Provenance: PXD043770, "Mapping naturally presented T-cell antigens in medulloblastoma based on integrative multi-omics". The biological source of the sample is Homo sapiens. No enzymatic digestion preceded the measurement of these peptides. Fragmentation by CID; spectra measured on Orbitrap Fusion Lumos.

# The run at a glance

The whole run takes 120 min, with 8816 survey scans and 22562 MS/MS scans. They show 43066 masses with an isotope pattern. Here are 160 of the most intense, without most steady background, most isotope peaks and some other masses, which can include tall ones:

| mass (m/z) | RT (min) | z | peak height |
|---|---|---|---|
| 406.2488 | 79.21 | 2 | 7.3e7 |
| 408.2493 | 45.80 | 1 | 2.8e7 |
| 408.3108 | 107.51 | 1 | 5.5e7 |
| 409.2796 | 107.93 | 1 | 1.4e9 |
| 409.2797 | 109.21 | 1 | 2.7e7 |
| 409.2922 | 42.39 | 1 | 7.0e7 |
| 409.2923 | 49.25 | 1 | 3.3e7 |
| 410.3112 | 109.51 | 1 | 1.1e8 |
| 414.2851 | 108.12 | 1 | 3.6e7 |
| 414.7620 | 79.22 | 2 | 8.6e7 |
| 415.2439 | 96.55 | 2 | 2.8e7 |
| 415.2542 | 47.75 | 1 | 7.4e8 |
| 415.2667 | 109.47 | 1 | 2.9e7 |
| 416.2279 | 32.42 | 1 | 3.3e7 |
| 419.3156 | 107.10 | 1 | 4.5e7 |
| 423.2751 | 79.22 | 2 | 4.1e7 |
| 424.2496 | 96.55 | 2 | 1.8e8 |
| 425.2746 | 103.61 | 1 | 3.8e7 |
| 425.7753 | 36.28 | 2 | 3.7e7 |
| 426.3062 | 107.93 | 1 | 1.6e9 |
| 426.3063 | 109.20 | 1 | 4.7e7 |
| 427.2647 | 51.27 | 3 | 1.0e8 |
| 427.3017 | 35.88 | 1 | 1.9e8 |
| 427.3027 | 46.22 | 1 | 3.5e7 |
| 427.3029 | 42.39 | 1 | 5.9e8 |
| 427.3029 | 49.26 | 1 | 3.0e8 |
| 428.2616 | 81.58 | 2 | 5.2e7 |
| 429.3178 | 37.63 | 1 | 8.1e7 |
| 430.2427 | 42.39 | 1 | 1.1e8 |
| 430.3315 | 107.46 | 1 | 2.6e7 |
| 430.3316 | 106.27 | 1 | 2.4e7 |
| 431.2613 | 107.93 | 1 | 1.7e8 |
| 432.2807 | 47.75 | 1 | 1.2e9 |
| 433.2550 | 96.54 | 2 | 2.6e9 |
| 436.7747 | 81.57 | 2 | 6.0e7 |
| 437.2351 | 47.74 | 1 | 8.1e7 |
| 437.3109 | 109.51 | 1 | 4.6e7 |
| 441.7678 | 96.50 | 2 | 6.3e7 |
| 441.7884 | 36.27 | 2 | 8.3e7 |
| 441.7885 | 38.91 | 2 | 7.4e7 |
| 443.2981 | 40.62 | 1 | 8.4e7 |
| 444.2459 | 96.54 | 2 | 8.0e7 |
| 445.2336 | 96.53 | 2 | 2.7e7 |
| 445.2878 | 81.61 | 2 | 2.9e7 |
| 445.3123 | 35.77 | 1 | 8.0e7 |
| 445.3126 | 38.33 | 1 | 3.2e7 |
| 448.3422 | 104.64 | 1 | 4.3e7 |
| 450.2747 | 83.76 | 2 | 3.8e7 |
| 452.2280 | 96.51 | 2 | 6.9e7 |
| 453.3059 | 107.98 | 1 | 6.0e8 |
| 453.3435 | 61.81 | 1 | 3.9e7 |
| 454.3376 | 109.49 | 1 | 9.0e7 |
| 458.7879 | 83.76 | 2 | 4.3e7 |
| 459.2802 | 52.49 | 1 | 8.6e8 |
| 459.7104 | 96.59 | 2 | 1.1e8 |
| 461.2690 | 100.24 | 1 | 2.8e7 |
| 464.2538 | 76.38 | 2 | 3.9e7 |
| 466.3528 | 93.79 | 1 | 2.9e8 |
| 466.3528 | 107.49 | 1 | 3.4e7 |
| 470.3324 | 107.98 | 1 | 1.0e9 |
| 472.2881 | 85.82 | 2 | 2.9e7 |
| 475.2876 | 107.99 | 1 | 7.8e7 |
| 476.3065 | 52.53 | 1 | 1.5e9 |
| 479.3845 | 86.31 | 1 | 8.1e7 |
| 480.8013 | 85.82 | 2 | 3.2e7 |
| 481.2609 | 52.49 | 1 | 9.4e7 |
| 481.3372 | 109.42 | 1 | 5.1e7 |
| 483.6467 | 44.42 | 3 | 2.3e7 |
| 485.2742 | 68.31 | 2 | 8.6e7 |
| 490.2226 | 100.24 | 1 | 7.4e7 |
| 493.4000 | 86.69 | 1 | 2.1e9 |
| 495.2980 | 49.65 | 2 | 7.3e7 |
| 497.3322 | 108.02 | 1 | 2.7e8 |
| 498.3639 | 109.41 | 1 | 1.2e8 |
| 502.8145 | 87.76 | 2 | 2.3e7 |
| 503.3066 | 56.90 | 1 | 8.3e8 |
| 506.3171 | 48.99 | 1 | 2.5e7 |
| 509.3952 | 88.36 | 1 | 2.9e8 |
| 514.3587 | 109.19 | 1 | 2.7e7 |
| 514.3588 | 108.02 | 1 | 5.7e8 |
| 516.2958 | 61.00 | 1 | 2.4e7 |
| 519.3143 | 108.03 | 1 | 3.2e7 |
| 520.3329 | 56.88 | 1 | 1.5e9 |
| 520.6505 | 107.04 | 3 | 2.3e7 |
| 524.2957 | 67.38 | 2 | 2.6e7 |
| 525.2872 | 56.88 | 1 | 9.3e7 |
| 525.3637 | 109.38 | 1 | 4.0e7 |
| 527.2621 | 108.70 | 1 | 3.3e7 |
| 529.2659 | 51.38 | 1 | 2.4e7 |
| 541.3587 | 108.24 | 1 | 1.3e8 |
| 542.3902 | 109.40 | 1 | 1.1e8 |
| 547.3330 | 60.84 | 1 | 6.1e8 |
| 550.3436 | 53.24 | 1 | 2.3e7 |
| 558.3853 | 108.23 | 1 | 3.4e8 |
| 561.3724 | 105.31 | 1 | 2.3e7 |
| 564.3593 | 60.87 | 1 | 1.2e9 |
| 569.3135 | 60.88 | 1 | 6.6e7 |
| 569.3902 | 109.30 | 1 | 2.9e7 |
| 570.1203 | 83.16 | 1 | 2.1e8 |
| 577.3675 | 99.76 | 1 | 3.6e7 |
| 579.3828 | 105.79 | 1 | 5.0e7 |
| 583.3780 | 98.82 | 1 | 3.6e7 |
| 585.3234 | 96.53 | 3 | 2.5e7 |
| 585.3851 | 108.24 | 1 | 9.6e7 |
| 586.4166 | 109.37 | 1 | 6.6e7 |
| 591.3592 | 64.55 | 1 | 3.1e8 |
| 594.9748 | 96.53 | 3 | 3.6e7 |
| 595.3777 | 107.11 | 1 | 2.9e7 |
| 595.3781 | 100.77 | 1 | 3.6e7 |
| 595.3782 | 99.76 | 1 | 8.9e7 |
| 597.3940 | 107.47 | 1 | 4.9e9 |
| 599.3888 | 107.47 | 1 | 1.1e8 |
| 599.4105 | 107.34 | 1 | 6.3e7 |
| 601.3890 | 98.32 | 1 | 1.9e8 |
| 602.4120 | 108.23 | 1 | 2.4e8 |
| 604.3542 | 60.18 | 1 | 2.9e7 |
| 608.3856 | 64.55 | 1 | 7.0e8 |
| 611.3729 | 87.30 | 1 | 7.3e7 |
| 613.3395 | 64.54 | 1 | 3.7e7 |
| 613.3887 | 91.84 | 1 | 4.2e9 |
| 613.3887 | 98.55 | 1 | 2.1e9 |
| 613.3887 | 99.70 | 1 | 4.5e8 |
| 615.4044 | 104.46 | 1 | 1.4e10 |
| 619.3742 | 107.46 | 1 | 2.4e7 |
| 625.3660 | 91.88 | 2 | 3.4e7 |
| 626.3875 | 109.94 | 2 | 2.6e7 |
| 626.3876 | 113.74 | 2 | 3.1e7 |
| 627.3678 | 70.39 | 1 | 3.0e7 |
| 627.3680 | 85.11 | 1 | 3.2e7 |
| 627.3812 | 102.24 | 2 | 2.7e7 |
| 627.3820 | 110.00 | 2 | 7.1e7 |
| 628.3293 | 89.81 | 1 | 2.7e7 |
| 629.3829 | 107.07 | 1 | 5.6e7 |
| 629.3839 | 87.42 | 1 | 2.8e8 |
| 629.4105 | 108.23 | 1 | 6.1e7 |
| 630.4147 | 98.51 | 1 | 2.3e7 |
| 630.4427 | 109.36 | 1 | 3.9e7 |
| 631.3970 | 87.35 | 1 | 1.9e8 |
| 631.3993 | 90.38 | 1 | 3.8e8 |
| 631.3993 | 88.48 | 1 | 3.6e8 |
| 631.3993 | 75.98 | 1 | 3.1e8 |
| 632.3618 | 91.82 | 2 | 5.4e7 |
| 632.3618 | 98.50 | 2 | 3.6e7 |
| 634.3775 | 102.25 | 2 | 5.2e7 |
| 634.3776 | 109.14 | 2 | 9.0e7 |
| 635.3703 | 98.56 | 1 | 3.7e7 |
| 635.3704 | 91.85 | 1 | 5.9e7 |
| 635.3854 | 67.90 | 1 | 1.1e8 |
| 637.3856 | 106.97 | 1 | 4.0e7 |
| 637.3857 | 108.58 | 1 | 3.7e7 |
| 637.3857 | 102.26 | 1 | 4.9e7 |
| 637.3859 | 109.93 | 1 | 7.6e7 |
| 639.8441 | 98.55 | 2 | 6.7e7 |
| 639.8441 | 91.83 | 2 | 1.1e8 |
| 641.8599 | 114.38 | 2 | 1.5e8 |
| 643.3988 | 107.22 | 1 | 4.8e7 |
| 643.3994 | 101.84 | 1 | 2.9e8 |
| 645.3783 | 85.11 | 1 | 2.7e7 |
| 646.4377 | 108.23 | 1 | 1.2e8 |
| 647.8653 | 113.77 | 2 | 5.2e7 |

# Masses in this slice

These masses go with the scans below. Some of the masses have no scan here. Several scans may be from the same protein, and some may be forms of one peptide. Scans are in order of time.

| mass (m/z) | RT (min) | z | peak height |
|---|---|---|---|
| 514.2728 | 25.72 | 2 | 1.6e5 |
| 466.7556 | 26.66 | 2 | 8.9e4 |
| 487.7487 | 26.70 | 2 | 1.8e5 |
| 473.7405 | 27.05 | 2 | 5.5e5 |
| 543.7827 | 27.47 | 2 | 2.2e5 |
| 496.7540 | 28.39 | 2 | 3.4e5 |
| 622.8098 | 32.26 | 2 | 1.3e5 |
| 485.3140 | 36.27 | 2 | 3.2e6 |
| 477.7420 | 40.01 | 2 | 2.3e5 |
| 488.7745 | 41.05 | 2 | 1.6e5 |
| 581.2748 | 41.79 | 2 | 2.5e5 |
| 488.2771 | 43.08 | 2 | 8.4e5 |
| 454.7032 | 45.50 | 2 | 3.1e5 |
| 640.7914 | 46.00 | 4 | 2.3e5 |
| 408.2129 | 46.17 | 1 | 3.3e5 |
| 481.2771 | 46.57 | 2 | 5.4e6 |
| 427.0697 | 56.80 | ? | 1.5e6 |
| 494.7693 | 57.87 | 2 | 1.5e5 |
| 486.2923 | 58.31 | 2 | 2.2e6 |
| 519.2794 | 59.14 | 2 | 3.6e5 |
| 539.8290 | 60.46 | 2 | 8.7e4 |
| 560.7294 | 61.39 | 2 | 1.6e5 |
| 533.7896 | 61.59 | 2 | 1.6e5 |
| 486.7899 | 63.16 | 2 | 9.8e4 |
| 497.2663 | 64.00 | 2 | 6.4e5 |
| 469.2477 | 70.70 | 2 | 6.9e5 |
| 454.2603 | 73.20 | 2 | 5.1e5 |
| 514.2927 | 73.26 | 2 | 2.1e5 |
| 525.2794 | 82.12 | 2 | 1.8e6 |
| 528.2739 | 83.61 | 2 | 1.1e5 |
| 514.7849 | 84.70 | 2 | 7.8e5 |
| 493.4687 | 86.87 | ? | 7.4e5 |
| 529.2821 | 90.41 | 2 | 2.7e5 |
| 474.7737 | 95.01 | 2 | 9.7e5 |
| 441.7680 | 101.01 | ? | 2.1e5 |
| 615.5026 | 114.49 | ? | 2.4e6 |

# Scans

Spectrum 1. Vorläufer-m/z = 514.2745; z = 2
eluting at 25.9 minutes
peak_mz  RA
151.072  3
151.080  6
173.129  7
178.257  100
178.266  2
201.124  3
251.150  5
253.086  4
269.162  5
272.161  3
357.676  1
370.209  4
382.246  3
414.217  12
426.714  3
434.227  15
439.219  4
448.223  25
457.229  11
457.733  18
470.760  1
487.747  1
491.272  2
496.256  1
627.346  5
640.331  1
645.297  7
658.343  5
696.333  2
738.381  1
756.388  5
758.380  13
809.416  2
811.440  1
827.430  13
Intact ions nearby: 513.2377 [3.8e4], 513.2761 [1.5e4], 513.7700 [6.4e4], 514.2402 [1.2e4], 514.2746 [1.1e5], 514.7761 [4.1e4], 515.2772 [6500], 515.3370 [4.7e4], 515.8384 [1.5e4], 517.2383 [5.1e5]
Match: SLAEKETHL
P(correct): 99%
Source protein: ELKS/Rab6-interacting/CAST family member 1 (ERC1, Q8IUD2)
Ion assignments: {"y2": 269.162, "y3": 370.209, "y5": 627.346, "y6": 756.388, "y7": 827.430, "y7^2+": 414.217, "y8^2+": 470.760, "b2": 201.124, "b3": 272.161, "b6": 658.343, "y2-H2O": 251.150, "y6-H2O": 738.381, "y7-H2O": 809.416, "b6-H2O": 640.331, "a2": 173.129, "int KETH": 496.256}

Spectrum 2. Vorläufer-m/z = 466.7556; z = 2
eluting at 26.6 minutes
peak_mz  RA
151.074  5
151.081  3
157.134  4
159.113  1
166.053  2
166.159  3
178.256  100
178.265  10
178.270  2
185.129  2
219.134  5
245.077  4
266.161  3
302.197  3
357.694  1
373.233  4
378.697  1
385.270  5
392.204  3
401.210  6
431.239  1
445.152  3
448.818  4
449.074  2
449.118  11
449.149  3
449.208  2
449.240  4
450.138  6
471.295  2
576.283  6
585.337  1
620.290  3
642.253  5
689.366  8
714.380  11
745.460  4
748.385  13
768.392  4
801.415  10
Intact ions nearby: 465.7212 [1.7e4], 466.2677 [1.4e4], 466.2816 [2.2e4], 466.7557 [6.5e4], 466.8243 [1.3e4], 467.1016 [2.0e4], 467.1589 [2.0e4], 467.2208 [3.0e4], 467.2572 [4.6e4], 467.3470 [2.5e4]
Match: ALKGTNESL
P(correct): 99%
Source protein: Vimentin (VIM, P08670)
Ion assignments: {"y2": 219.134, "y6": 620.290, "y7": 748.385, "y8^2+": 431.239, "b2": 185.129, "b5": 471.295, "b6": 585.337, "b7": 714.380, "b7^2+": 357.694, "b8": 801.415, "b8^2+": 401.210, "b8-H2O^2+": 392.204, "a2": 157.134}

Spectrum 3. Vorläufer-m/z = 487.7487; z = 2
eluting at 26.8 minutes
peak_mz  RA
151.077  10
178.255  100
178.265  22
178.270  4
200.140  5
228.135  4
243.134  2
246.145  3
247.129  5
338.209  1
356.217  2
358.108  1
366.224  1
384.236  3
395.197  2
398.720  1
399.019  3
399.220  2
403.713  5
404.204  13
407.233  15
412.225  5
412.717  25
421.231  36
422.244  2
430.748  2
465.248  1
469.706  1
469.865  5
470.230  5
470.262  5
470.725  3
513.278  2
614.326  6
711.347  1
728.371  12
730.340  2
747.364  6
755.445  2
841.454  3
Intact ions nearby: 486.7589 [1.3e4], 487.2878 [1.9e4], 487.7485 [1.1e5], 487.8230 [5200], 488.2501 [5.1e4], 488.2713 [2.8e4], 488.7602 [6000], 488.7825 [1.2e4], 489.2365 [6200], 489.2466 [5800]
Match: NLRETNLD
P(correct): 99%
Source protein: Vimentin (VIM, P08670)
Ion assignments: {"y2": 247.129, "y6": 747.364, "b2": 228.135, "b3": 384.236, "b4": 513.278, "b5": 614.326, "b6": 728.371, "b7": 841.454, "b7^2+": 421.231, "y6-NH3": 730.340, "b3-H2O": 366.224, "b6-NH3": 711.347, "b7-H2O^2+": 412.225, "b7-NH3^2+": 412.717, "a2": 200.140}

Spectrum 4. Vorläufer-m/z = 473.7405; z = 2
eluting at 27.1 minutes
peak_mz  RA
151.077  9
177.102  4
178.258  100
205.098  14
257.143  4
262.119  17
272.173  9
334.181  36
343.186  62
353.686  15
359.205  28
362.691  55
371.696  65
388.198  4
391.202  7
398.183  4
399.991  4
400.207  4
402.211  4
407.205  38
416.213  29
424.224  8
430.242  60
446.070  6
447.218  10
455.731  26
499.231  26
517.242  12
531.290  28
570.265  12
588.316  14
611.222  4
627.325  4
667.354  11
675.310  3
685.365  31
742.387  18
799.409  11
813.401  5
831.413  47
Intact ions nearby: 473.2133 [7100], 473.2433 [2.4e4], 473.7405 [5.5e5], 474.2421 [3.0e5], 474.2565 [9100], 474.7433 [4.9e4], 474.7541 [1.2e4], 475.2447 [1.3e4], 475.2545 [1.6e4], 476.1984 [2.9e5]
Match: FGGPGTASRP
P(correct): 99%
Source protein: Vimentin (VIM, P08670)
Ion assignments: {"y2": 272.173, "y3": 359.205, "y4": 430.242, "y5": 531.290, "y6": 588.316, "y7": 685.365, "y7^2+": 343.186, "y8": 742.387, "y8^2+": 371.696, "y9": 799.409, "y9^2+": 400.207, "b2": 205.098, "b3": 262.119, "b6": 517.242, "b8": 675.310, "b9": 831.413, "b9^2+": 416.213, "y5-H2O^2+": 257.143, "y7-H2O": 667.354, "y7-H2O^2+": 334.181, "y8-H2O^2+": 362.691, "y9-H2O^2+": 391.202, "b5-H2O": 398.183, "b6-H2O": 499.231, "b7-H2O": 570.265, "b9-H2O": 813.401, "b9-H2O^2+": 407.205, "a2": 177.102}

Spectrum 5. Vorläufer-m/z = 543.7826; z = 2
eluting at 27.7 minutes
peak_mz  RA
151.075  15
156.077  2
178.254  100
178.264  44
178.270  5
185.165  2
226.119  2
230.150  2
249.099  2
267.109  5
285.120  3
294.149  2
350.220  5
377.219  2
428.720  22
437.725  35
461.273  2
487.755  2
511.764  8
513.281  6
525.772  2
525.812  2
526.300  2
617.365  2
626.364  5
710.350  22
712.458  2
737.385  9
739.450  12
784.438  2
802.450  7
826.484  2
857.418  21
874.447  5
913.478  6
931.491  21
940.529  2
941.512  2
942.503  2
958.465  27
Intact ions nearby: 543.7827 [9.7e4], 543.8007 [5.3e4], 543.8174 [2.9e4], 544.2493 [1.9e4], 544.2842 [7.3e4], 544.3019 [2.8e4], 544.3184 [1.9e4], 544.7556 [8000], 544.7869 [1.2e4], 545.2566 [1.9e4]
Match: KTFPNTIEH
P(correct): 99%
Source protein: Zinc finger and BTB domain-containing protein 40 (ZBTB40, Q9NUA8)
Ion assignments: {"y1": 156.077, "y2": 285.120, "y6": 710.350, "y7": 857.418, "y8": 958.465, "b2": 230.150, "b3": 377.219, "b7": 802.450, "b8": 931.491, "y2-H2O": 267.109, "b7-H2O": 784.438, "b8-H2O": 913.478}

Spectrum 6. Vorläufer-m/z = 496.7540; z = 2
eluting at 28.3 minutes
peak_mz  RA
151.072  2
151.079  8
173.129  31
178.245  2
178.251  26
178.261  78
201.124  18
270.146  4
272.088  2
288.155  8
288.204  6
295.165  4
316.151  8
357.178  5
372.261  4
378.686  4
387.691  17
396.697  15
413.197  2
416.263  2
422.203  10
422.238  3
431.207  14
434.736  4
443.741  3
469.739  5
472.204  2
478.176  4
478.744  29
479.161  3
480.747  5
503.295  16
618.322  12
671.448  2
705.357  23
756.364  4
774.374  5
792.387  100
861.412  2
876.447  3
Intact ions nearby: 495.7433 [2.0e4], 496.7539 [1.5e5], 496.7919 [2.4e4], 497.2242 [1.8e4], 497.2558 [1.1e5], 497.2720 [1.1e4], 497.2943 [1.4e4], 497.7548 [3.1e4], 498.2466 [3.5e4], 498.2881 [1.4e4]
Match: SLSSDSQRL
P(correct): 99%
Source protein: RUN domain-containing protein 3A (RUNDC3A, Q59EK9)
Ion assignments: {"y2": 288.204, "y3": 416.263, "y4": 503.295, "y5": 618.322, "y6": 705.357, "y7": 792.387, "y7^2+": 396.697, "b2": 201.124, "b3": 288.155, "b8": 861.412, "b8^2+": 431.207, "y7-H2O": 774.374, "y7-H2O^2+": 387.691, "b3-H2O": 270.146, "b4-H2O": 357.178, "b5-H2O": 472.204, "b8-H2O^2+": 422.203, "a2": 173.129}

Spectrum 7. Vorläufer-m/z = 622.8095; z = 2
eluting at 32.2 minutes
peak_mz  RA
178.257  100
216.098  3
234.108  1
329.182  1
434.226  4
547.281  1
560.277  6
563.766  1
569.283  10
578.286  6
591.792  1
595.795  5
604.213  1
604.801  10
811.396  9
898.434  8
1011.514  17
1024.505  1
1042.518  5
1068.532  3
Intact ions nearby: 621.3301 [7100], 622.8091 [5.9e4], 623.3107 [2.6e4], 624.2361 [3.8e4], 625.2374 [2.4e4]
Match: TTSTRTYSLGSA
P(correct): 99%
Source protein: Vimentin (VIM, P08670)
Ion assignments: {"y3": 234.108, "y5": 434.226, "y10": 1042.518, "b5": 547.281, "b7": 811.396, "b8": 898.434, "b9": 1011.514, "b10": 1068.532, "b11^2+": 578.286, "y3-H2O": 216.098, "y4-H2O": 329.182, "y10-H2O": 1024.505, "b11-H2O^2+": 569.283}

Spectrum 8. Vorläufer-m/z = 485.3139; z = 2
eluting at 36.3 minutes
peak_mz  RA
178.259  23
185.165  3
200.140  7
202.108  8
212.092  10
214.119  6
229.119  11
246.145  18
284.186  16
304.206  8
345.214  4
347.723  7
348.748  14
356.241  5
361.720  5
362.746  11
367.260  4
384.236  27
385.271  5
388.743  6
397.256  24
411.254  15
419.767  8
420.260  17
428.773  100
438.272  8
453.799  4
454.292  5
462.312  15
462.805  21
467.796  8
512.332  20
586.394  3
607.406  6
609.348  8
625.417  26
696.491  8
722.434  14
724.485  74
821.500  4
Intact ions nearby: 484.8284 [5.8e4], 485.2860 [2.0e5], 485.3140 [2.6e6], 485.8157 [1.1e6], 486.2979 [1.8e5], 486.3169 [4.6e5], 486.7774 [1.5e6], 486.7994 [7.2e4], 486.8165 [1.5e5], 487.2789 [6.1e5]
Match: RQVKLVNI
P(correct): 99%
Source protein: Microtubule-actin cross-linking factor 1, isoforms 1/2/3/4/5 (MACF1, Q9UPN3) (or a close relative)
Ion assignments: {"y2": 246.145, "y3": 345.214, "y5": 586.394, "b3": 384.236, "b4": 512.332, "b5": 625.417, "b6": 724.485, "b6^2+": 362.746, "b7^2+": 419.767, "y2-NH3": 229.119, "b5-H2O": 607.406, "b5-H2O^2+": 304.206, "b7-NH3": 821.500, "b7-NH3^2+": 411.254, "a3": 356.241, "a6": 696.491, "int VN": 214.119}

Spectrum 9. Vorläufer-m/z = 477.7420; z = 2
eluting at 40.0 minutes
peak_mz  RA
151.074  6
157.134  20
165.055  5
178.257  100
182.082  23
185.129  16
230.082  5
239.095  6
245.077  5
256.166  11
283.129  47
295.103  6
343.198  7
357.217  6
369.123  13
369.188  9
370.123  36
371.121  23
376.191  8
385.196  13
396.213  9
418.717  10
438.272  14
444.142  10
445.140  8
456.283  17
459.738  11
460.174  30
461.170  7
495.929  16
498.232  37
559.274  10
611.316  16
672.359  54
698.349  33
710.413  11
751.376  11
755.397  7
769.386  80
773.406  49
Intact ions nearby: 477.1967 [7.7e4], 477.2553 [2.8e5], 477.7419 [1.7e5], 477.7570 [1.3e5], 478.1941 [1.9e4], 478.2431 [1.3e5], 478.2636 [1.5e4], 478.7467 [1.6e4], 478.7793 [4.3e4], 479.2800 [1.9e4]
Match: DEKSVITY
P(correct): 99%
Source protein: Microtubule-actin cross-linking factor 1, isoforms 1/2/3/4/5 (MACF1, Q9UPN3) (or a close relative)
Ion assignments: {"y1": 182.082, "y2": 283.129, "y3": 396.213, "y6": 710.413, "b2": 245.077, "b5": 559.274, "b6": 672.359, "b7": 773.406, "b7-H2O": 755.397}
Likely co-fragmented peptide: ALASLENHV (2+, m/z 477.26): b2 185.129, b3 256.166, b4 343.198, y3 369.188, b5 456.283, y4 498.232, y5 611.316, y6 698.349, y7 769.386

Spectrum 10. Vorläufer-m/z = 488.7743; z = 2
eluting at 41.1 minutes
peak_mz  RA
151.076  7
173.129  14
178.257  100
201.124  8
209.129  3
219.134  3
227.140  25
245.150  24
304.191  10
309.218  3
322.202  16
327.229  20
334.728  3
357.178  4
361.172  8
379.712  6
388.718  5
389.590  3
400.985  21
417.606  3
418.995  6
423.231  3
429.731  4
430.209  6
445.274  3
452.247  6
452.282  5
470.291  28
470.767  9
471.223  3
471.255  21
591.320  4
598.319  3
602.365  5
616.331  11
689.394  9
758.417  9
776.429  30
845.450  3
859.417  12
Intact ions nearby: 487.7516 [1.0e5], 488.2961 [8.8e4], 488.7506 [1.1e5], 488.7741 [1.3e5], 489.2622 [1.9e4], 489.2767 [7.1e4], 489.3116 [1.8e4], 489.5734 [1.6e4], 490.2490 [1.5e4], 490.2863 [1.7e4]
Match: SLSSLNRSL
P(correct): 98%
Source protein: Microtubule-associated serine/threonine-protein kinase 1 (MAST1, Q9Y2H9) (or a close relative)
Ion assignments: {"y2": 219.134, "y5": 602.365, "y6": 689.394, "y7": 776.429, "y7^2+": 388.718, "b2": 201.124, "b7": 758.417, "b7^2+": 379.712, "b8": 845.450, "b8^2+": 423.231, "b4-H2O": 357.178, "a2": 173.129}

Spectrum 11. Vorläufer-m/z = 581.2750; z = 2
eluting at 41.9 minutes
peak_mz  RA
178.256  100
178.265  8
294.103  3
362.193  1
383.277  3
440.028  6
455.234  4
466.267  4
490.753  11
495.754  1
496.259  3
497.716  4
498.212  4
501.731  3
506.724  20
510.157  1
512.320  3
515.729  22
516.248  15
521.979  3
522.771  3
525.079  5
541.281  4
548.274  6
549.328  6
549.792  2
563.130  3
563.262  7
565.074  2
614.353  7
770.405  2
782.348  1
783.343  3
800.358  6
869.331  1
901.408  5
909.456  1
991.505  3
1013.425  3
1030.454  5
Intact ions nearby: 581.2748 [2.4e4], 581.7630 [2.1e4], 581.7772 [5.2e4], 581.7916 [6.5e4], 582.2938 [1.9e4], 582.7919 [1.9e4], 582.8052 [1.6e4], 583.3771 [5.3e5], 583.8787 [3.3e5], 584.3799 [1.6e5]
Match: QLHEYETEL
P(correct): 98%
Source protein: Myosin-11 (MYH11, P35749)
Ion assignments: {"y3": 362.193, "y6": 783.343, "b6": 800.358, "b7": 901.408, "b8": 1030.454, "b8^2+": 515.729, "b6-H2O": 782.348, "b8-NH3": 1013.425, "b8-H2O^2+": 506.724}

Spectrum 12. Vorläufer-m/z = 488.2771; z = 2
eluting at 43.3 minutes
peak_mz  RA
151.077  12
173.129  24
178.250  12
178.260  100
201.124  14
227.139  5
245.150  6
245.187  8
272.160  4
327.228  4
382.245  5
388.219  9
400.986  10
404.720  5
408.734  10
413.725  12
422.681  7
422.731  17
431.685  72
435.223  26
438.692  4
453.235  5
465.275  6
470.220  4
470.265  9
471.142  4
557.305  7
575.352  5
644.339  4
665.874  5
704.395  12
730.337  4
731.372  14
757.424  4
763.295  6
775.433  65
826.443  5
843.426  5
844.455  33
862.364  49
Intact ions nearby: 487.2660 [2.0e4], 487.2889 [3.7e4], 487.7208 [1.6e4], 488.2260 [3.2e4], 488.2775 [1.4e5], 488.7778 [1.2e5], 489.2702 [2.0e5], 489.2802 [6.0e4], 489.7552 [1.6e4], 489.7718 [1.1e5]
Match: SLAERSSLL
P(correct): 99%
Source protein: Microtubule-actin cross-linking factor 1, isoforms 1/2/3/4/5 (MACF1, Q9UPN3)
Ion assignments: {"y2": 245.187, "y5": 575.352, "y6": 704.395, "y7": 775.433, "y7^2+": 388.219, "b2": 201.124, "b3": 272.160, "b5": 557.305, "b6": 644.339, "b7": 731.372, "b8": 844.455, "b8^2+": 422.731, "y7-H2O": 757.424, "b8-H2O": 826.443, "b8-H2O^2+": 413.725, "a2": 173.129}

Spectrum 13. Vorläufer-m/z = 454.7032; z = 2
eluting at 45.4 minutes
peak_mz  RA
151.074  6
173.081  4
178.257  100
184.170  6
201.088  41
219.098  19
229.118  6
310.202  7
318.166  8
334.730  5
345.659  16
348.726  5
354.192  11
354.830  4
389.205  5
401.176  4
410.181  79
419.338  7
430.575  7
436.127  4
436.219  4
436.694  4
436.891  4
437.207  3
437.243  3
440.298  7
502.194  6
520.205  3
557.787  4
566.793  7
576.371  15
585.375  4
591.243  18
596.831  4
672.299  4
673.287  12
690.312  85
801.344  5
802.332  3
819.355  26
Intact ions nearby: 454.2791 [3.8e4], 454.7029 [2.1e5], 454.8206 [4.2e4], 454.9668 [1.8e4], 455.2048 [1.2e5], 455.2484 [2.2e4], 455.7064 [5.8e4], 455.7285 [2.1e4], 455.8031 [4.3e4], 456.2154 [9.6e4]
Match: EENFAVEA
P(correct): 99%
Source protein: Vimentin (VIM, P08670)
Ion assignments: {"y2": 219.098, "y3": 318.166, "y4": 389.205, "b4": 520.205, "b5": 591.243, "b6": 690.312, "b7": 819.355, "y2-H2O": 201.088, "b4-H2O": 502.194, "b6-H2O": 672.299, "b6-NH3": 673.287, "b7-H2O": 801.344, "b7-NH3": 802.332, "int VE": 229.118}

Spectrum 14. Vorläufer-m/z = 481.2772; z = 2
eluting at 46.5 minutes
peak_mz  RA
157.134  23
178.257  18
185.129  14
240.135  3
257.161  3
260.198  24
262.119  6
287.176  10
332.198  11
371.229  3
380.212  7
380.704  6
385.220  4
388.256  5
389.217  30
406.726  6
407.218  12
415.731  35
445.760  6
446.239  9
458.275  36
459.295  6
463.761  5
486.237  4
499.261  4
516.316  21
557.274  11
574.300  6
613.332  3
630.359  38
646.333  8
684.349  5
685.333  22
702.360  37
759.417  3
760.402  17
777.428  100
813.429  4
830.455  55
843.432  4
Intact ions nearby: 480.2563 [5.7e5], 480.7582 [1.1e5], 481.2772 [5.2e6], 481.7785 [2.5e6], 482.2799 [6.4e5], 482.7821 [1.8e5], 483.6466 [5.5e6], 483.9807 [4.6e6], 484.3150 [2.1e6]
Match: ALFNGAQKL
P(correct): 99%
Source protein: Protein transport protein Sec61 subunit alpha isoform 1 (SEC61A1, P61619) (or a close relative)
Ion assignments: {"y2": 260.198, "y3": 388.256, "y4": 459.295, "y5": 516.316, "y6": 630.359, "y7": 777.428, "y7^2+": 389.217, "y8^2+": 445.760, "b2": 185.129, "b3": 332.198, "b4": 446.239, "b6": 574.300, "b7": 702.360, "b8": 830.455, "b8^2+": 415.731, "y3-NH3": 371.229, "y6-NH3": 613.332, "y7-NH3": 760.402, "y7-NH3^2+": 380.704, "b5-NH3": 486.237, "b6-NH3": 557.274, "b7-H2O": 684.349, "b7-NH3": 685.333, "b8-NH3": 813.429, "b8-H2O^2+": 406.726, "b8-NH3^2+": 407.218, "a2": 157.134, "int QK": 257.161, "int FN": 262.119, "int GAQK": 385.220}

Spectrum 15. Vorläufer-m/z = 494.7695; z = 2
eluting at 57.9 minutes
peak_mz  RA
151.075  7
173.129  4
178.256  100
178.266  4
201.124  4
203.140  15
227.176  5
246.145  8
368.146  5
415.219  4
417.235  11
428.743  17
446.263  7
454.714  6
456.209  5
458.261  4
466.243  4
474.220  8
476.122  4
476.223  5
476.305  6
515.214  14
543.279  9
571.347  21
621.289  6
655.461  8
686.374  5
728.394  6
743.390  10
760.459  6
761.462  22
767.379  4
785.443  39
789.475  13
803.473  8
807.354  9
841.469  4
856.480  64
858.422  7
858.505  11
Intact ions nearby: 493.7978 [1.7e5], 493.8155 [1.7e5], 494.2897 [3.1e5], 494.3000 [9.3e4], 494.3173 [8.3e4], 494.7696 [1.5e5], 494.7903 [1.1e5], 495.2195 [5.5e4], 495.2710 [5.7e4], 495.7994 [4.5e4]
Match: TLAEQSLNI
P(correct): 90%
Source protein: Microtubule-actin cross-linking factor 1, isoforms 1/2/3/4/5 (MACF1, Q9UPN3)
Ion assignments: {"y2": 246.145, "y4": 446.263, "b4": 415.219, "b5": 543.279, "b7": 743.390}
Likely co-fragmented peptide: KLSEIDVAL (2+, m/z 494.29): y2 203.140, y4 417.235, b4 458.261, b5 571.347, b6 686.374, b7 785.443, b8 856.480

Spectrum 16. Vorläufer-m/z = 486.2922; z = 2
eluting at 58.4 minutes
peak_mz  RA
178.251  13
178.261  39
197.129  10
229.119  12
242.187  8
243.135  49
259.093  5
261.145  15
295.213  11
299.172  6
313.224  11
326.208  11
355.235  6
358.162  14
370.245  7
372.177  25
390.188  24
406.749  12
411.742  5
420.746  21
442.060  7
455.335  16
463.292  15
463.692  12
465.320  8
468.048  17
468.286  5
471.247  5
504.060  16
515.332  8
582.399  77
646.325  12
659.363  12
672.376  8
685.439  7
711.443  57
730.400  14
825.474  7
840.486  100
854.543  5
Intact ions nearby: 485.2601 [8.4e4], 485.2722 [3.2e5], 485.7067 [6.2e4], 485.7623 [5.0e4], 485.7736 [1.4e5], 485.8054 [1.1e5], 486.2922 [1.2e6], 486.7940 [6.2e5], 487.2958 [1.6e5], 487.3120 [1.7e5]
Match: KLAGLVEEL
P(correct): 99%
Source protein: Anaphase-promoting complex subunit 16 (ANAPC16, Q96DE5)
Ion assignments: {"y2": 261.145, "y3": 390.188, "y6": 659.363, "y7": 730.400, "b2": 242.187, "b3": 313.224, "b4": 370.245, "b6": 582.399, "b7": 711.443, "b8": 840.486, "b8^2+": 420.746, "y2-H2O": 243.135, "y3-H2O": 372.177, "y4-H2O": 471.247, "y8-H2O": 825.474, "b3-H2O": 295.213, "b5-H2O": 465.320, "b8-H2O^2+": 411.742, "int VE": 229.119, "int EE": 259.093, "int LAGL": 355.235, "int VEE": 358.162}

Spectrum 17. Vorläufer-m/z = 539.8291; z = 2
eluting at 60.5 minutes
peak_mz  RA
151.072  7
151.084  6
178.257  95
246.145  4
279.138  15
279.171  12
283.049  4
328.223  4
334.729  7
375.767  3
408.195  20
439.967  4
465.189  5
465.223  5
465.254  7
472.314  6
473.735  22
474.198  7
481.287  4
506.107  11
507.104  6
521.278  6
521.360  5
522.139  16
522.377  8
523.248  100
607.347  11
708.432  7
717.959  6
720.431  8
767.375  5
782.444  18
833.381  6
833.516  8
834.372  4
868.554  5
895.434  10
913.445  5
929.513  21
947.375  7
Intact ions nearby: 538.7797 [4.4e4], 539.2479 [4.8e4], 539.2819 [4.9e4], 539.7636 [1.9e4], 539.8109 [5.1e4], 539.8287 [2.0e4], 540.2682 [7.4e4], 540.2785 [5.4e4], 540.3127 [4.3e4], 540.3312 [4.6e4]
Match: YKTTILLQV
P(correct): 90%
Source protein: Dedicator of cytokinesis protein 2 (DOCK2, Q92608)
Ion assignments: {"y2": 246.145, "y4": 472.314, "b5": 607.347, "b6": 720.431, "b7": 833.516, "b8^2+": 481.287}

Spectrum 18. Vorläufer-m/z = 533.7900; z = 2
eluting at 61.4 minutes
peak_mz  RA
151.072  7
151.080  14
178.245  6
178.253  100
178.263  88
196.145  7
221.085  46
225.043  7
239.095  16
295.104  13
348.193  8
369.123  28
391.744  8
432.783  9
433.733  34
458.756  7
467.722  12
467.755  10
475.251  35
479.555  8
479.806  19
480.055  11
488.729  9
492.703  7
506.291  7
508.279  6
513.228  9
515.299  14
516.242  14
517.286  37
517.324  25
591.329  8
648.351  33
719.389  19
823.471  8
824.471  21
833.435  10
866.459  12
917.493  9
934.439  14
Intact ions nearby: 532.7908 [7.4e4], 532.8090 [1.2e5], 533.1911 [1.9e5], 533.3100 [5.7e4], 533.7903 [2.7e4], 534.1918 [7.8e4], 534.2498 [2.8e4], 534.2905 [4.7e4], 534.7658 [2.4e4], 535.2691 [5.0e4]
Match: SLFAGGM[Oxidation]LRV
P(correct): 99%
Source protein: Transmembrane emp24 domain-containing protein 9 (TMED9, Q9BVK6)
Ion assignments: {"y5": 591.329, "y6": 648.351, "y7": 719.389, "y8": 866.459, "y8^2+": 433.733, "b3": 348.193, "b9^2+": 475.251, "y4-NH3": 517.286}

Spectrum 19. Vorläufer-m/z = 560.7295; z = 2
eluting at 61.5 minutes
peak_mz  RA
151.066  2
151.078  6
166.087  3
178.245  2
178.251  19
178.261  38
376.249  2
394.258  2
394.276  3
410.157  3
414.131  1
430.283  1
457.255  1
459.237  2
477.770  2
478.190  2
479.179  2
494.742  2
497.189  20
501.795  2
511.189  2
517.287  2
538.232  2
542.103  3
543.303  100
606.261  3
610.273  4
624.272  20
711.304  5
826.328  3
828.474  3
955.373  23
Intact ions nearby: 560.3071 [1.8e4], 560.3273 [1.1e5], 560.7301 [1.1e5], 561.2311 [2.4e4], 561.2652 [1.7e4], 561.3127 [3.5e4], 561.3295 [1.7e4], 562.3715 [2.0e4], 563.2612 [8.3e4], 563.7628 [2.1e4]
Match: FM[Oxidation]SEISDEF
P(correct): 99%
Source protein: Coatomer subunit gamma-1 (COPG1, Q9Y678)
Ion assignments: {"y1": 166.087, "y3": 410.157, "y4": 497.189, "y5": 610.273, "b4": 511.189, "b5": 624.272, "b6": 711.304, "b7": 826.328, "b8": 955.373, "y4-H2O": 479.179, "b5-H2O": 606.261}

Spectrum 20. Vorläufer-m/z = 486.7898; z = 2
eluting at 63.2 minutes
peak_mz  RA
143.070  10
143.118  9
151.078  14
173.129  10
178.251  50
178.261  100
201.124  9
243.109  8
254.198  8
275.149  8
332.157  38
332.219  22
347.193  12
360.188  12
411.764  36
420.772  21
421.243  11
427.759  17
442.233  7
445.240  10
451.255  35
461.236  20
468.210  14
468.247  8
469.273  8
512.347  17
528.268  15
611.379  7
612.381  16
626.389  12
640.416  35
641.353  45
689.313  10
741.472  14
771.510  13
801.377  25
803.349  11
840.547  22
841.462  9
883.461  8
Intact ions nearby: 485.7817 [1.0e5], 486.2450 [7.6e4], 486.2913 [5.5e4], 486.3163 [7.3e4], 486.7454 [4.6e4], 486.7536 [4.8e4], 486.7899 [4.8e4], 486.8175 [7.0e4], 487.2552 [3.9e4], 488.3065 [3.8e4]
Match: ILSVVNSQL
P(correct): 80%
Other candidates: VVLLSNQSI - 5%
Source protein: Protein associated with UVRAG as autophagy enhancer (RUBCNL, Q9H714), if the peptide is right
Ion assignments, assuming the first: {"y3": 347.193, "y4": 461.236, "b5": 512.347, "b6": 626.389}

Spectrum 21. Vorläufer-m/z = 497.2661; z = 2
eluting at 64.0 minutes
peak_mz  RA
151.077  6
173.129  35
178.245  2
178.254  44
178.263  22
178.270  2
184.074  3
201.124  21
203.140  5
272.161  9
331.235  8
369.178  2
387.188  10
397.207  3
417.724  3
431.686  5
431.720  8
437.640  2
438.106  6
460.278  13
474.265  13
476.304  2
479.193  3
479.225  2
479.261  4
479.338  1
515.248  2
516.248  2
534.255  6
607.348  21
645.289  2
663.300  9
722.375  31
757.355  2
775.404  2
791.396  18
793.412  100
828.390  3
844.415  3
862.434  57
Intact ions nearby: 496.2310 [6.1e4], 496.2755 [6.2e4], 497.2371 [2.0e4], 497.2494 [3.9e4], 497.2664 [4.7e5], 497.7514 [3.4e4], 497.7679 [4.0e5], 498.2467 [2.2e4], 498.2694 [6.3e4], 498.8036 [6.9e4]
Match: SLADFEKAL
P(correct): 99%
Source protein: 26S proteasome non-ATPase regulatory subunit 11 (PSMD11, O00231)
Ion assignments: {"y2": 203.140, "y3": 331.235, "y4": 460.278, "y5": 607.348, "y6": 722.375, "y7": 793.412, "y7^2+": 397.207, "b2": 201.124, "b3": 272.161, "b4": 387.188, "b5": 534.255, "b6": 663.300, "b7": 791.396, "b8": 862.434, "b8^2+": 431.720, "y7-H2O": 775.404, "b4-H2O": 369.178, "b5-H2O": 516.248, "b6-H2O": 645.289, "b8-H2O": 844.415, "a2": 173.129}

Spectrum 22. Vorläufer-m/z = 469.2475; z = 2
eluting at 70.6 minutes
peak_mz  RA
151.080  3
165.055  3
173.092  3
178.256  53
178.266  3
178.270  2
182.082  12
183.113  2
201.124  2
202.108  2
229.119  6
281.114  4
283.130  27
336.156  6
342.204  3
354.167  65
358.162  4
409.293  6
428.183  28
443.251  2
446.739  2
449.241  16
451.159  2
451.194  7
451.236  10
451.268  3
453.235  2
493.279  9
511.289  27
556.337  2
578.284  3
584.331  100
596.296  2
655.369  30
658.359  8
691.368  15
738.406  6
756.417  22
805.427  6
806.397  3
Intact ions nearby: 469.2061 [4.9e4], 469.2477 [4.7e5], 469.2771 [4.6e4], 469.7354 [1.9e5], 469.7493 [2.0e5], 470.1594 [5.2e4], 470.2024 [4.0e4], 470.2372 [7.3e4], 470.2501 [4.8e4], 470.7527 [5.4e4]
Match: LDIEIATY
P(correct): 75%
Other candidates: LDLEIATY - 10%
Source protein: Vimentin (VIM, P08670) (or a close relative)
Ion assignments, assuming the first: {"y1": 182.082, "y2": 283.130, "y3": 354.167, "y5": 596.296, "b2": 229.119, "b3": 342.204, "b5": 584.331, "b6": 655.369, "b7": 756.417, "y3-H2O": 336.156, "y4-H2O": 449.241, "y5-H2O": 578.284, "y6-H2O": 691.368, "y7-H2O": 806.397, "b4-H2O": 453.235, "b7-H2O": 738.406, "a2": 201.124, "a5": 556.337, "int AT": 173.092, "int DIE": 358.162}

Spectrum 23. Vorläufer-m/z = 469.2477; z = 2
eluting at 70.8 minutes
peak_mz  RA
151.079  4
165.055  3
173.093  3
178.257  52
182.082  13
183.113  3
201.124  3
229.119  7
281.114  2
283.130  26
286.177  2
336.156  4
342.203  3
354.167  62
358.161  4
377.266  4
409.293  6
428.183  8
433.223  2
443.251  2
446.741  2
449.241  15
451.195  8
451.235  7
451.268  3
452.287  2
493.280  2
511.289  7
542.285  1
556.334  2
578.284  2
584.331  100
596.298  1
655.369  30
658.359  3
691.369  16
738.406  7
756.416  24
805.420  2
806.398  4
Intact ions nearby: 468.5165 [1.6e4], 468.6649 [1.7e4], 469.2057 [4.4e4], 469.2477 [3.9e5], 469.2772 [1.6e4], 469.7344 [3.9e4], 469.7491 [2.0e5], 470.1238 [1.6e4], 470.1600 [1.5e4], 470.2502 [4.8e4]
Match: LDIEIATY
P(correct): 75%
Other candidates: LDLEIATY - 10%
Source protein: Vimentin (VIM, P08670) (or a close relative)
Ion assignments, assuming the first: {"y1": 182.082, "y2": 283.130, "y3": 354.167, "y5": 596.298, "b2": 229.119, "b3": 342.203, "b5": 584.331, "b6": 655.369, "b7": 756.416, "y3-H2O": 336.156, "y4-H2O": 449.241, "y5-H2O": 578.284, "y6-H2O": 691.369, "y7-H2O": 806.398, "b7-H2O": 738.406, "a2": 201.124, "a5": 556.334, "int AT": 173.093, "int IAT": 286.177, "int DIE": 358.161}

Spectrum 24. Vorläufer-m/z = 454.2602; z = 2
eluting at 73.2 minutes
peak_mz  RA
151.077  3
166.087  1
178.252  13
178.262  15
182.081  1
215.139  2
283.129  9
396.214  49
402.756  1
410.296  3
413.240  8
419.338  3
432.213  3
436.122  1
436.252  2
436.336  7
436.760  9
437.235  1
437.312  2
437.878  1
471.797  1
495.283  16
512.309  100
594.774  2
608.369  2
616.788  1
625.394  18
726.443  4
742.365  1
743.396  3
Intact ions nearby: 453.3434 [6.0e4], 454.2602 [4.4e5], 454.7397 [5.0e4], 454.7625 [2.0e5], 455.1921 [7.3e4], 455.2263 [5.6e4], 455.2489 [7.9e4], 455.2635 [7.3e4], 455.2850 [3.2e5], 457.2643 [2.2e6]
Match: GEILVITY
P(correct): 99%
Source protein: Serine-threonine kinase receptor-associated protein (STRAP, Q9Y3F4)
Ion assignments: {"y1": 182.081, "y2": 283.129, "y3": 396.214, "y4": 495.283, "y5": 608.369, "b4": 413.240, "b5": 512.309, "b6": 625.394, "b7": 726.443, "int IT": 215.139}

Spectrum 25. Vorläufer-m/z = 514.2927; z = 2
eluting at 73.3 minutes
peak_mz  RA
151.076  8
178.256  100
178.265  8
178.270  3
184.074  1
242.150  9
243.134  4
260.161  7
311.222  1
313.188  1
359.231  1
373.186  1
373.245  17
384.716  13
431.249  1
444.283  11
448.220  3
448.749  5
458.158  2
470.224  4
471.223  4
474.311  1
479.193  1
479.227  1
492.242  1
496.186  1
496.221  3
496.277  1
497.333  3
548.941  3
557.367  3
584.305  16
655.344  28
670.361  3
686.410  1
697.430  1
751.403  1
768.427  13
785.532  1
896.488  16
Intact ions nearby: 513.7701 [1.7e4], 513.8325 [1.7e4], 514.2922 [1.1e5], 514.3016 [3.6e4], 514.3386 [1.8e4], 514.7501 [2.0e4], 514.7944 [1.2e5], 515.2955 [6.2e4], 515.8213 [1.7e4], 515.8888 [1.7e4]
Match: NQVELALQI
P(correct): 99%
Source protein: Phosphatidylinositol 4-phosphate 3-kinase C2 domain-containing subunit alpha (PIK3C2A, O00443)
Ion assignments: {"y2": 260.161, "y3": 373.245, "y4": 444.283, "y5": 557.367, "y6": 686.410, "b4": 471.223, "b5": 584.305, "b6": 655.344, "b7": 768.427, "b8": 896.488, "y2-H2O": 242.150, "y2-NH3": 243.134, "b7-NH3": 751.403, "int ALQ": 313.188}

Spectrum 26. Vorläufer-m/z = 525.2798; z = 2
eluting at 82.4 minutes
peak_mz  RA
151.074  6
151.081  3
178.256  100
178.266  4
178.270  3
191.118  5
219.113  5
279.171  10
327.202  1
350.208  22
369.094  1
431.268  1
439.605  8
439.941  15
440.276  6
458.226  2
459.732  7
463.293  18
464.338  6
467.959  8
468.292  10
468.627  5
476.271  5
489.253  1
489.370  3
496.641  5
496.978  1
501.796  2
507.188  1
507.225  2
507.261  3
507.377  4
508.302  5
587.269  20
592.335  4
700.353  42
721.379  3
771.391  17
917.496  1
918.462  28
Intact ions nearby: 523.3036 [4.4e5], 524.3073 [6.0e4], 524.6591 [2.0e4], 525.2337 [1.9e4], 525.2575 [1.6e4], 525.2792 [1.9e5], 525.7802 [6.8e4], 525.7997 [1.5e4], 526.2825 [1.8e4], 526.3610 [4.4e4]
Match: SLQEEIAFL
P(correct): 99%
Source protein: Vimentin (VIM, P08670)
Ion assignments: {"y2": 279.171, "y3": 350.208, "y4": 463.293, "y5": 592.335, "y6": 721.379, "b4": 458.226, "b5": 587.269, "b6": 700.353, "b7": 771.391, "b8": 918.462, "int AF-CO": 191.118, "int AF": 219.113}

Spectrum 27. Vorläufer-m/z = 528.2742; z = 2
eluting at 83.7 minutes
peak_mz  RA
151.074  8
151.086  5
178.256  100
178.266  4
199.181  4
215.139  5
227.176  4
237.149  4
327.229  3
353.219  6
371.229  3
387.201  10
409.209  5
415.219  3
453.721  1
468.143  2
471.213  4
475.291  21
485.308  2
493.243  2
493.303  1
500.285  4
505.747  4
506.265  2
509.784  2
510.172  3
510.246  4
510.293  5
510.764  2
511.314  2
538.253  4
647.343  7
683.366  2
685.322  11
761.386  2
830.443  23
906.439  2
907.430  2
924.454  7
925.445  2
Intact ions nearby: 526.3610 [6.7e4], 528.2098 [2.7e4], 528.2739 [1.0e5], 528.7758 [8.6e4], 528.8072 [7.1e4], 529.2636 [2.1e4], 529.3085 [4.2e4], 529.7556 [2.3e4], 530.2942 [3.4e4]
Match: GLTVFENYL
P(correct): 99%
Source protein: Prolow-density lipoprotein receptor-related protein 1 (LRP1, Q07954)
Ion assignments: {"y3": 409.209, "y4": 538.253, "y5": 685.322, "b4": 371.229, "b6": 647.343, "b7": 761.386, "b8": 924.454, "b4-H2O": 353.219, "b5-H2O": 500.285, "b8-H2O": 906.439, "b8-NH3": 907.430}

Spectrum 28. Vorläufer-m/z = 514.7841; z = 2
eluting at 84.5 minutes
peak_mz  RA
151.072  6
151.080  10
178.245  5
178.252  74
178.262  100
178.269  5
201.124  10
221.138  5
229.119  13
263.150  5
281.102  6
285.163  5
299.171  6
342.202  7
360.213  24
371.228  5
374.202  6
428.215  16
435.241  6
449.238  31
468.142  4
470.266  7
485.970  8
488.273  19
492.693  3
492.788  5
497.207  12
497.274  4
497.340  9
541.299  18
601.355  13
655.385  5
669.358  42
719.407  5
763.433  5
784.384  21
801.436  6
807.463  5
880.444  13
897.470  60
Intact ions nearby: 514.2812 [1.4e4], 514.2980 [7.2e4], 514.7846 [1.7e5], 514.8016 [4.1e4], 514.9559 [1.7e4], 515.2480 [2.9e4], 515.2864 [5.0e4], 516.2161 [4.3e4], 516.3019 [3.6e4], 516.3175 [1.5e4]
Match: NLAELQDLL
P(correct): 99%
Source protein: Microtubule-actin cross-linking factor 1, isoforms 1/2/3/4/5 (MACF1, Q9UPN3)
Ion assignments: {"y3": 360.213, "y4": 488.273, "y5": 601.355, "y7": 801.436, "b3": 299.171, "b4": 428.215, "b5": 541.299, "b6": 669.358, "b7": 784.384, "b8": 897.470, "y3-H2O": 342.202, "y4-H2O": 470.266, "b8-NH3": 880.444, "int DL-CO": 201.124, "int DL": 229.119}

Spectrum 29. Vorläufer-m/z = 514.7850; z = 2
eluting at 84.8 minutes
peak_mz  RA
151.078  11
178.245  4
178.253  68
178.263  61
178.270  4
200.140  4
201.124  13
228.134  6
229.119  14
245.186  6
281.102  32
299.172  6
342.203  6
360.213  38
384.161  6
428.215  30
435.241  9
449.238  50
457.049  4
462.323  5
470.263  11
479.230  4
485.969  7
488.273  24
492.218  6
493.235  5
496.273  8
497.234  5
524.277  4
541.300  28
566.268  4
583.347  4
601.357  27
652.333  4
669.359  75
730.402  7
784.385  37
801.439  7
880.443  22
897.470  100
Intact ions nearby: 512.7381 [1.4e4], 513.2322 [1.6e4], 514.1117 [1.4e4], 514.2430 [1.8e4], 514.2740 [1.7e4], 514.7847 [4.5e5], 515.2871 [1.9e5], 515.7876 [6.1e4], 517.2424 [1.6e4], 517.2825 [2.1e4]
The same precursor as scan 28 and at about the same time. The peaks in common include that scan's b5, b6, b7, b8, y3, y4, y5 and y7.
Match: NLAELQDLL
P(correct): 99%
Source protein: Microtubule-actin cross-linking factor 1, isoforms 1/2/3/4/5 (MACF1, Q9UPN3)
Ion assignments: {"y2": 245.186, "y3": 360.213, "y4": 488.273, "y5": 601.357, "y6": 730.402, "y7": 801.439, "b2": 228.134, "b3": 299.172, "b4": 428.215, "b5": 541.300, "b6": 669.359, "b7": 784.385, "b8": 897.470, "y3-H2O": 342.203, "y4-H2O": 470.263, "y5-H2O": 583.347, "b5-NH3": 524.277, "b6-NH3": 652.333, "b8-NH3": 880.443, "a2": 200.140, "int DL-CO": 201.124, "int DL": 229.119}

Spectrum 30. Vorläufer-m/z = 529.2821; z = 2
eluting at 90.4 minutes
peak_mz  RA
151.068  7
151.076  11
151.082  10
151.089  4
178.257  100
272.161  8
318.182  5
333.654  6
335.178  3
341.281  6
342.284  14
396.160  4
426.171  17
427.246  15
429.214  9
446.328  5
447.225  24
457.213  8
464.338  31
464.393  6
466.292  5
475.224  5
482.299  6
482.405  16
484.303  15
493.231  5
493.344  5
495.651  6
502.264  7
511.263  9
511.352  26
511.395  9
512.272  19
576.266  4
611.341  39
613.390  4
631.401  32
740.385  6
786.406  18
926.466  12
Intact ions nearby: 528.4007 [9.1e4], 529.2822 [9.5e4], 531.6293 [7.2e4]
Match: ALSPLEEWL
P(correct): 99%
Source protein: Valine--tRNA ligase (VARS1, P26640)
Ion assignments: {"y2": 318.182, "y3": 447.225, "y4": 576.266, "y6": 786.406, "b3": 272.161, "b5": 482.299, "b6": 611.341, "b7": 740.385, "b8": 926.466, "y3-H2O": 429.214}

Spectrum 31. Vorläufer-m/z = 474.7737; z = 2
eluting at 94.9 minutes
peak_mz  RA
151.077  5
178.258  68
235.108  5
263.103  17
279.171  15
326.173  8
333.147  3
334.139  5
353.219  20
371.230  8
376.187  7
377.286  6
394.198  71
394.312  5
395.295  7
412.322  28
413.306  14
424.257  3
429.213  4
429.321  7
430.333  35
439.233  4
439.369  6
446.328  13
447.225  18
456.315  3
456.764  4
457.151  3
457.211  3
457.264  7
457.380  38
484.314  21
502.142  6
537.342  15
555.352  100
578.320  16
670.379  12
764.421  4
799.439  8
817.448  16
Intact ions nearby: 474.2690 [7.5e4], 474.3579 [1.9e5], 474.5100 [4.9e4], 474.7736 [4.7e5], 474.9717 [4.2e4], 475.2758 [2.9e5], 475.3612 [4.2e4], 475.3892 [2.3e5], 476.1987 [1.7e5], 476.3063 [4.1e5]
Match: ALSVLADFL
P(correct): 99%
Source protein: Protein transport protein Sec61 subunit alpha isoform 1 (SEC61A1, P61619) (or a close relative)
Ion assignments: {"y2": 279.171, "y3": 394.198, "y5": 578.320, "y7": 764.421, "b4": 371.230, "b5": 484.314, "b6": 555.352, "b7": 670.379, "b8": 817.448, "y3-H2O": 376.187, "y4-H2O": 447.225, "b4-H2O": 353.219, "b6-H2O": 537.342, "b8-H2O": 799.439, "int DF-CO": 235.108, "int DF": 263.103, "int ADF": 334.139}

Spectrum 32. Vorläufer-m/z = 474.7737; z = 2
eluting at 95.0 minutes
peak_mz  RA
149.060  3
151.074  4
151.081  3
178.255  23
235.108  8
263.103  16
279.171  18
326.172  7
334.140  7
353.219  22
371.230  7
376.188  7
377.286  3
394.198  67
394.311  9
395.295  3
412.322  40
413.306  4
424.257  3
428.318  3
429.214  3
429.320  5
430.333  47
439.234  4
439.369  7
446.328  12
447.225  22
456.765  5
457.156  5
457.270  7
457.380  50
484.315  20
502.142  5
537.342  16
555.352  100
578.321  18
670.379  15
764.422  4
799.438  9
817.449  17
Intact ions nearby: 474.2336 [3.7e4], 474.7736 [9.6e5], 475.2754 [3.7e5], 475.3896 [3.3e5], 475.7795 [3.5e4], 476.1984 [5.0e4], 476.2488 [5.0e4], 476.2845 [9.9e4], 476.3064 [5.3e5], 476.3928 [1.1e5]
The same precursor as scan 31 and at about the same time. Shared peaks include scan 31's b5, b6, b7, b8, y2, y3, y5 and y7.
Match: ALSVLADFL
P(correct): 99%
Source protein: Protein transport protein Sec61 subunit alpha isoform 1 (SEC61A1, P61619) (or a close relative)
Ion assignments: {"y2": 279.171, "y3": 394.198, "y5": 578.321, "y7": 764.422, "b4": 371.230, "b5": 484.315, "b6": 555.352, "b7": 670.379, "b8": 817.449, "y3-H2O": 376.188, "y4-H2O": 447.225, "b4-H2O": 353.219, "b6-H2O": 537.342, "b8-H2O": 799.438, "int DF-CO": 235.108, "int DF": 263.103, "int ADF": 334.140}

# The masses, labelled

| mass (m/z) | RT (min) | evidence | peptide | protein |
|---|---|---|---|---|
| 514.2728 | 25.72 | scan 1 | SLAEKETHL | ERC1 |
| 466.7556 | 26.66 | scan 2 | ALKGTNESL | VIM |
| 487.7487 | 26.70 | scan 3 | NLRETNLD | VIM |
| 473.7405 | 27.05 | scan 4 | FGGPGTASRP | VIM |
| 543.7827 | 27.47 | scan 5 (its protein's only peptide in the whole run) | KTFPNTIEH | ZBTB40 (rests on one peptide) |
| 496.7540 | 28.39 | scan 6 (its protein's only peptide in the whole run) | SLSSDSQRL | RUNDC3A (rests on one peptide) |
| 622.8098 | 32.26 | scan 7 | TTSTRTYSLGSA | VIM |
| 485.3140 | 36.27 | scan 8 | RQVKLVNI | MACF1 (or a close relative) |
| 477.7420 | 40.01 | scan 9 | DEKSVITY | MACF1 (or a close relative) |
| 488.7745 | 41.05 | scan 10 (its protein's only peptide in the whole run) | SLSSLNRSL | MAST1 (or a close relative) (rests on one peptide) |
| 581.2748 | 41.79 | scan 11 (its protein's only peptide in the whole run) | QLHEYETEL | MYH11 (rests on one peptide) |
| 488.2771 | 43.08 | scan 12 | SLAERSSLL | MACF1 |
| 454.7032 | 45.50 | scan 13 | EENFAVEA | VIM |
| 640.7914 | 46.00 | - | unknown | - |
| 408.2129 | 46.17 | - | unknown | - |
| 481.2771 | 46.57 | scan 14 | ALFNGAQKL | SEC61A1 (or a close relative) |
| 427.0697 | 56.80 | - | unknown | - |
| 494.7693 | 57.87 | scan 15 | TLAEQSLNI | MACF1 |
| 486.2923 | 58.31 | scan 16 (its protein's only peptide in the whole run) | KLAGLVEEL | ANAPC16 (rests on one peptide) |
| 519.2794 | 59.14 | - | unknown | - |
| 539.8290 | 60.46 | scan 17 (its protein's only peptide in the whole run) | YKTTILLQV | DOCK2 (rests on one peptide) |
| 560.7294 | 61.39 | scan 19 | FM[Oxidation]SEISDEF | COPG1 |
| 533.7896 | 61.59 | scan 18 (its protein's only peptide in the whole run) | SLFAGGM[Oxidation]LRV | TMED9 (rests on one peptide) |
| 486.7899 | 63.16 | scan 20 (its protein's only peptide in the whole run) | ILSVVNSQL (uncertain) | RUBCNL, if the peptide is right (rests on one peptide) |
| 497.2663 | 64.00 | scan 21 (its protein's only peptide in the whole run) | SLADFEKAL | PSMD11 (rests on one peptide) |
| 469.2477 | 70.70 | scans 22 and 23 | LDIEIATY (I or L uncertain) | VIM (or a close relative) |
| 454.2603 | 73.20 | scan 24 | GEILVITY | STRAP |
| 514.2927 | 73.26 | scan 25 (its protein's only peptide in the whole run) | NQVELALQI | PIK3C2A (rests on one peptide) |
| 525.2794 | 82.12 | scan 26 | SLQEEIAFL | VIM |
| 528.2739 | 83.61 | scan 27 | GLTVFENYL | LRP1 |
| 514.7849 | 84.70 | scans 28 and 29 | NLAELQDLL | MACF1 |
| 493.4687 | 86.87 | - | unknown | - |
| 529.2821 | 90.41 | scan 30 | ALSPLEEWL | VARS1 |
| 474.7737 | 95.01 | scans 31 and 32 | ALSVLADFL | SEC61A1 (or a close relative) |
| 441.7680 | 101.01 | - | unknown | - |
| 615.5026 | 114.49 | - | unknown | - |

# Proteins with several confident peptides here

- Scans 2, 3, 4, 7, 13, 22, 23 and 26: 7 peptides of Vimentin (VIM, P08670). These scans cover residues 15-24, 32-43, 226-234, 332-340, 348-355, 393-400 and 422-429 of its 466 residues. 1 of the peptides could also come from a close relative.
- Scans 8, 9, 12, 15, 28 and 29: 5 peptides of Microtubule-actin cross-linking factor 1, isoforms 1/2/3/4/5 (MACF1, Q9UPN3). These scans cover residues 149-156, 282-289, 3398-3406, 4099-4107 and 6459-6467 of its 7388 residues. 2 of the peptides could also come from a close relative.
- Scans 14, 31 and 32: 2 peptides of Protein transport protein Sec61 subunit alpha isoform 1 (SEC61A1, P61619). These scans cover residues 110-118 and 430-438 of its 476 residues. Each could also come from a close relative.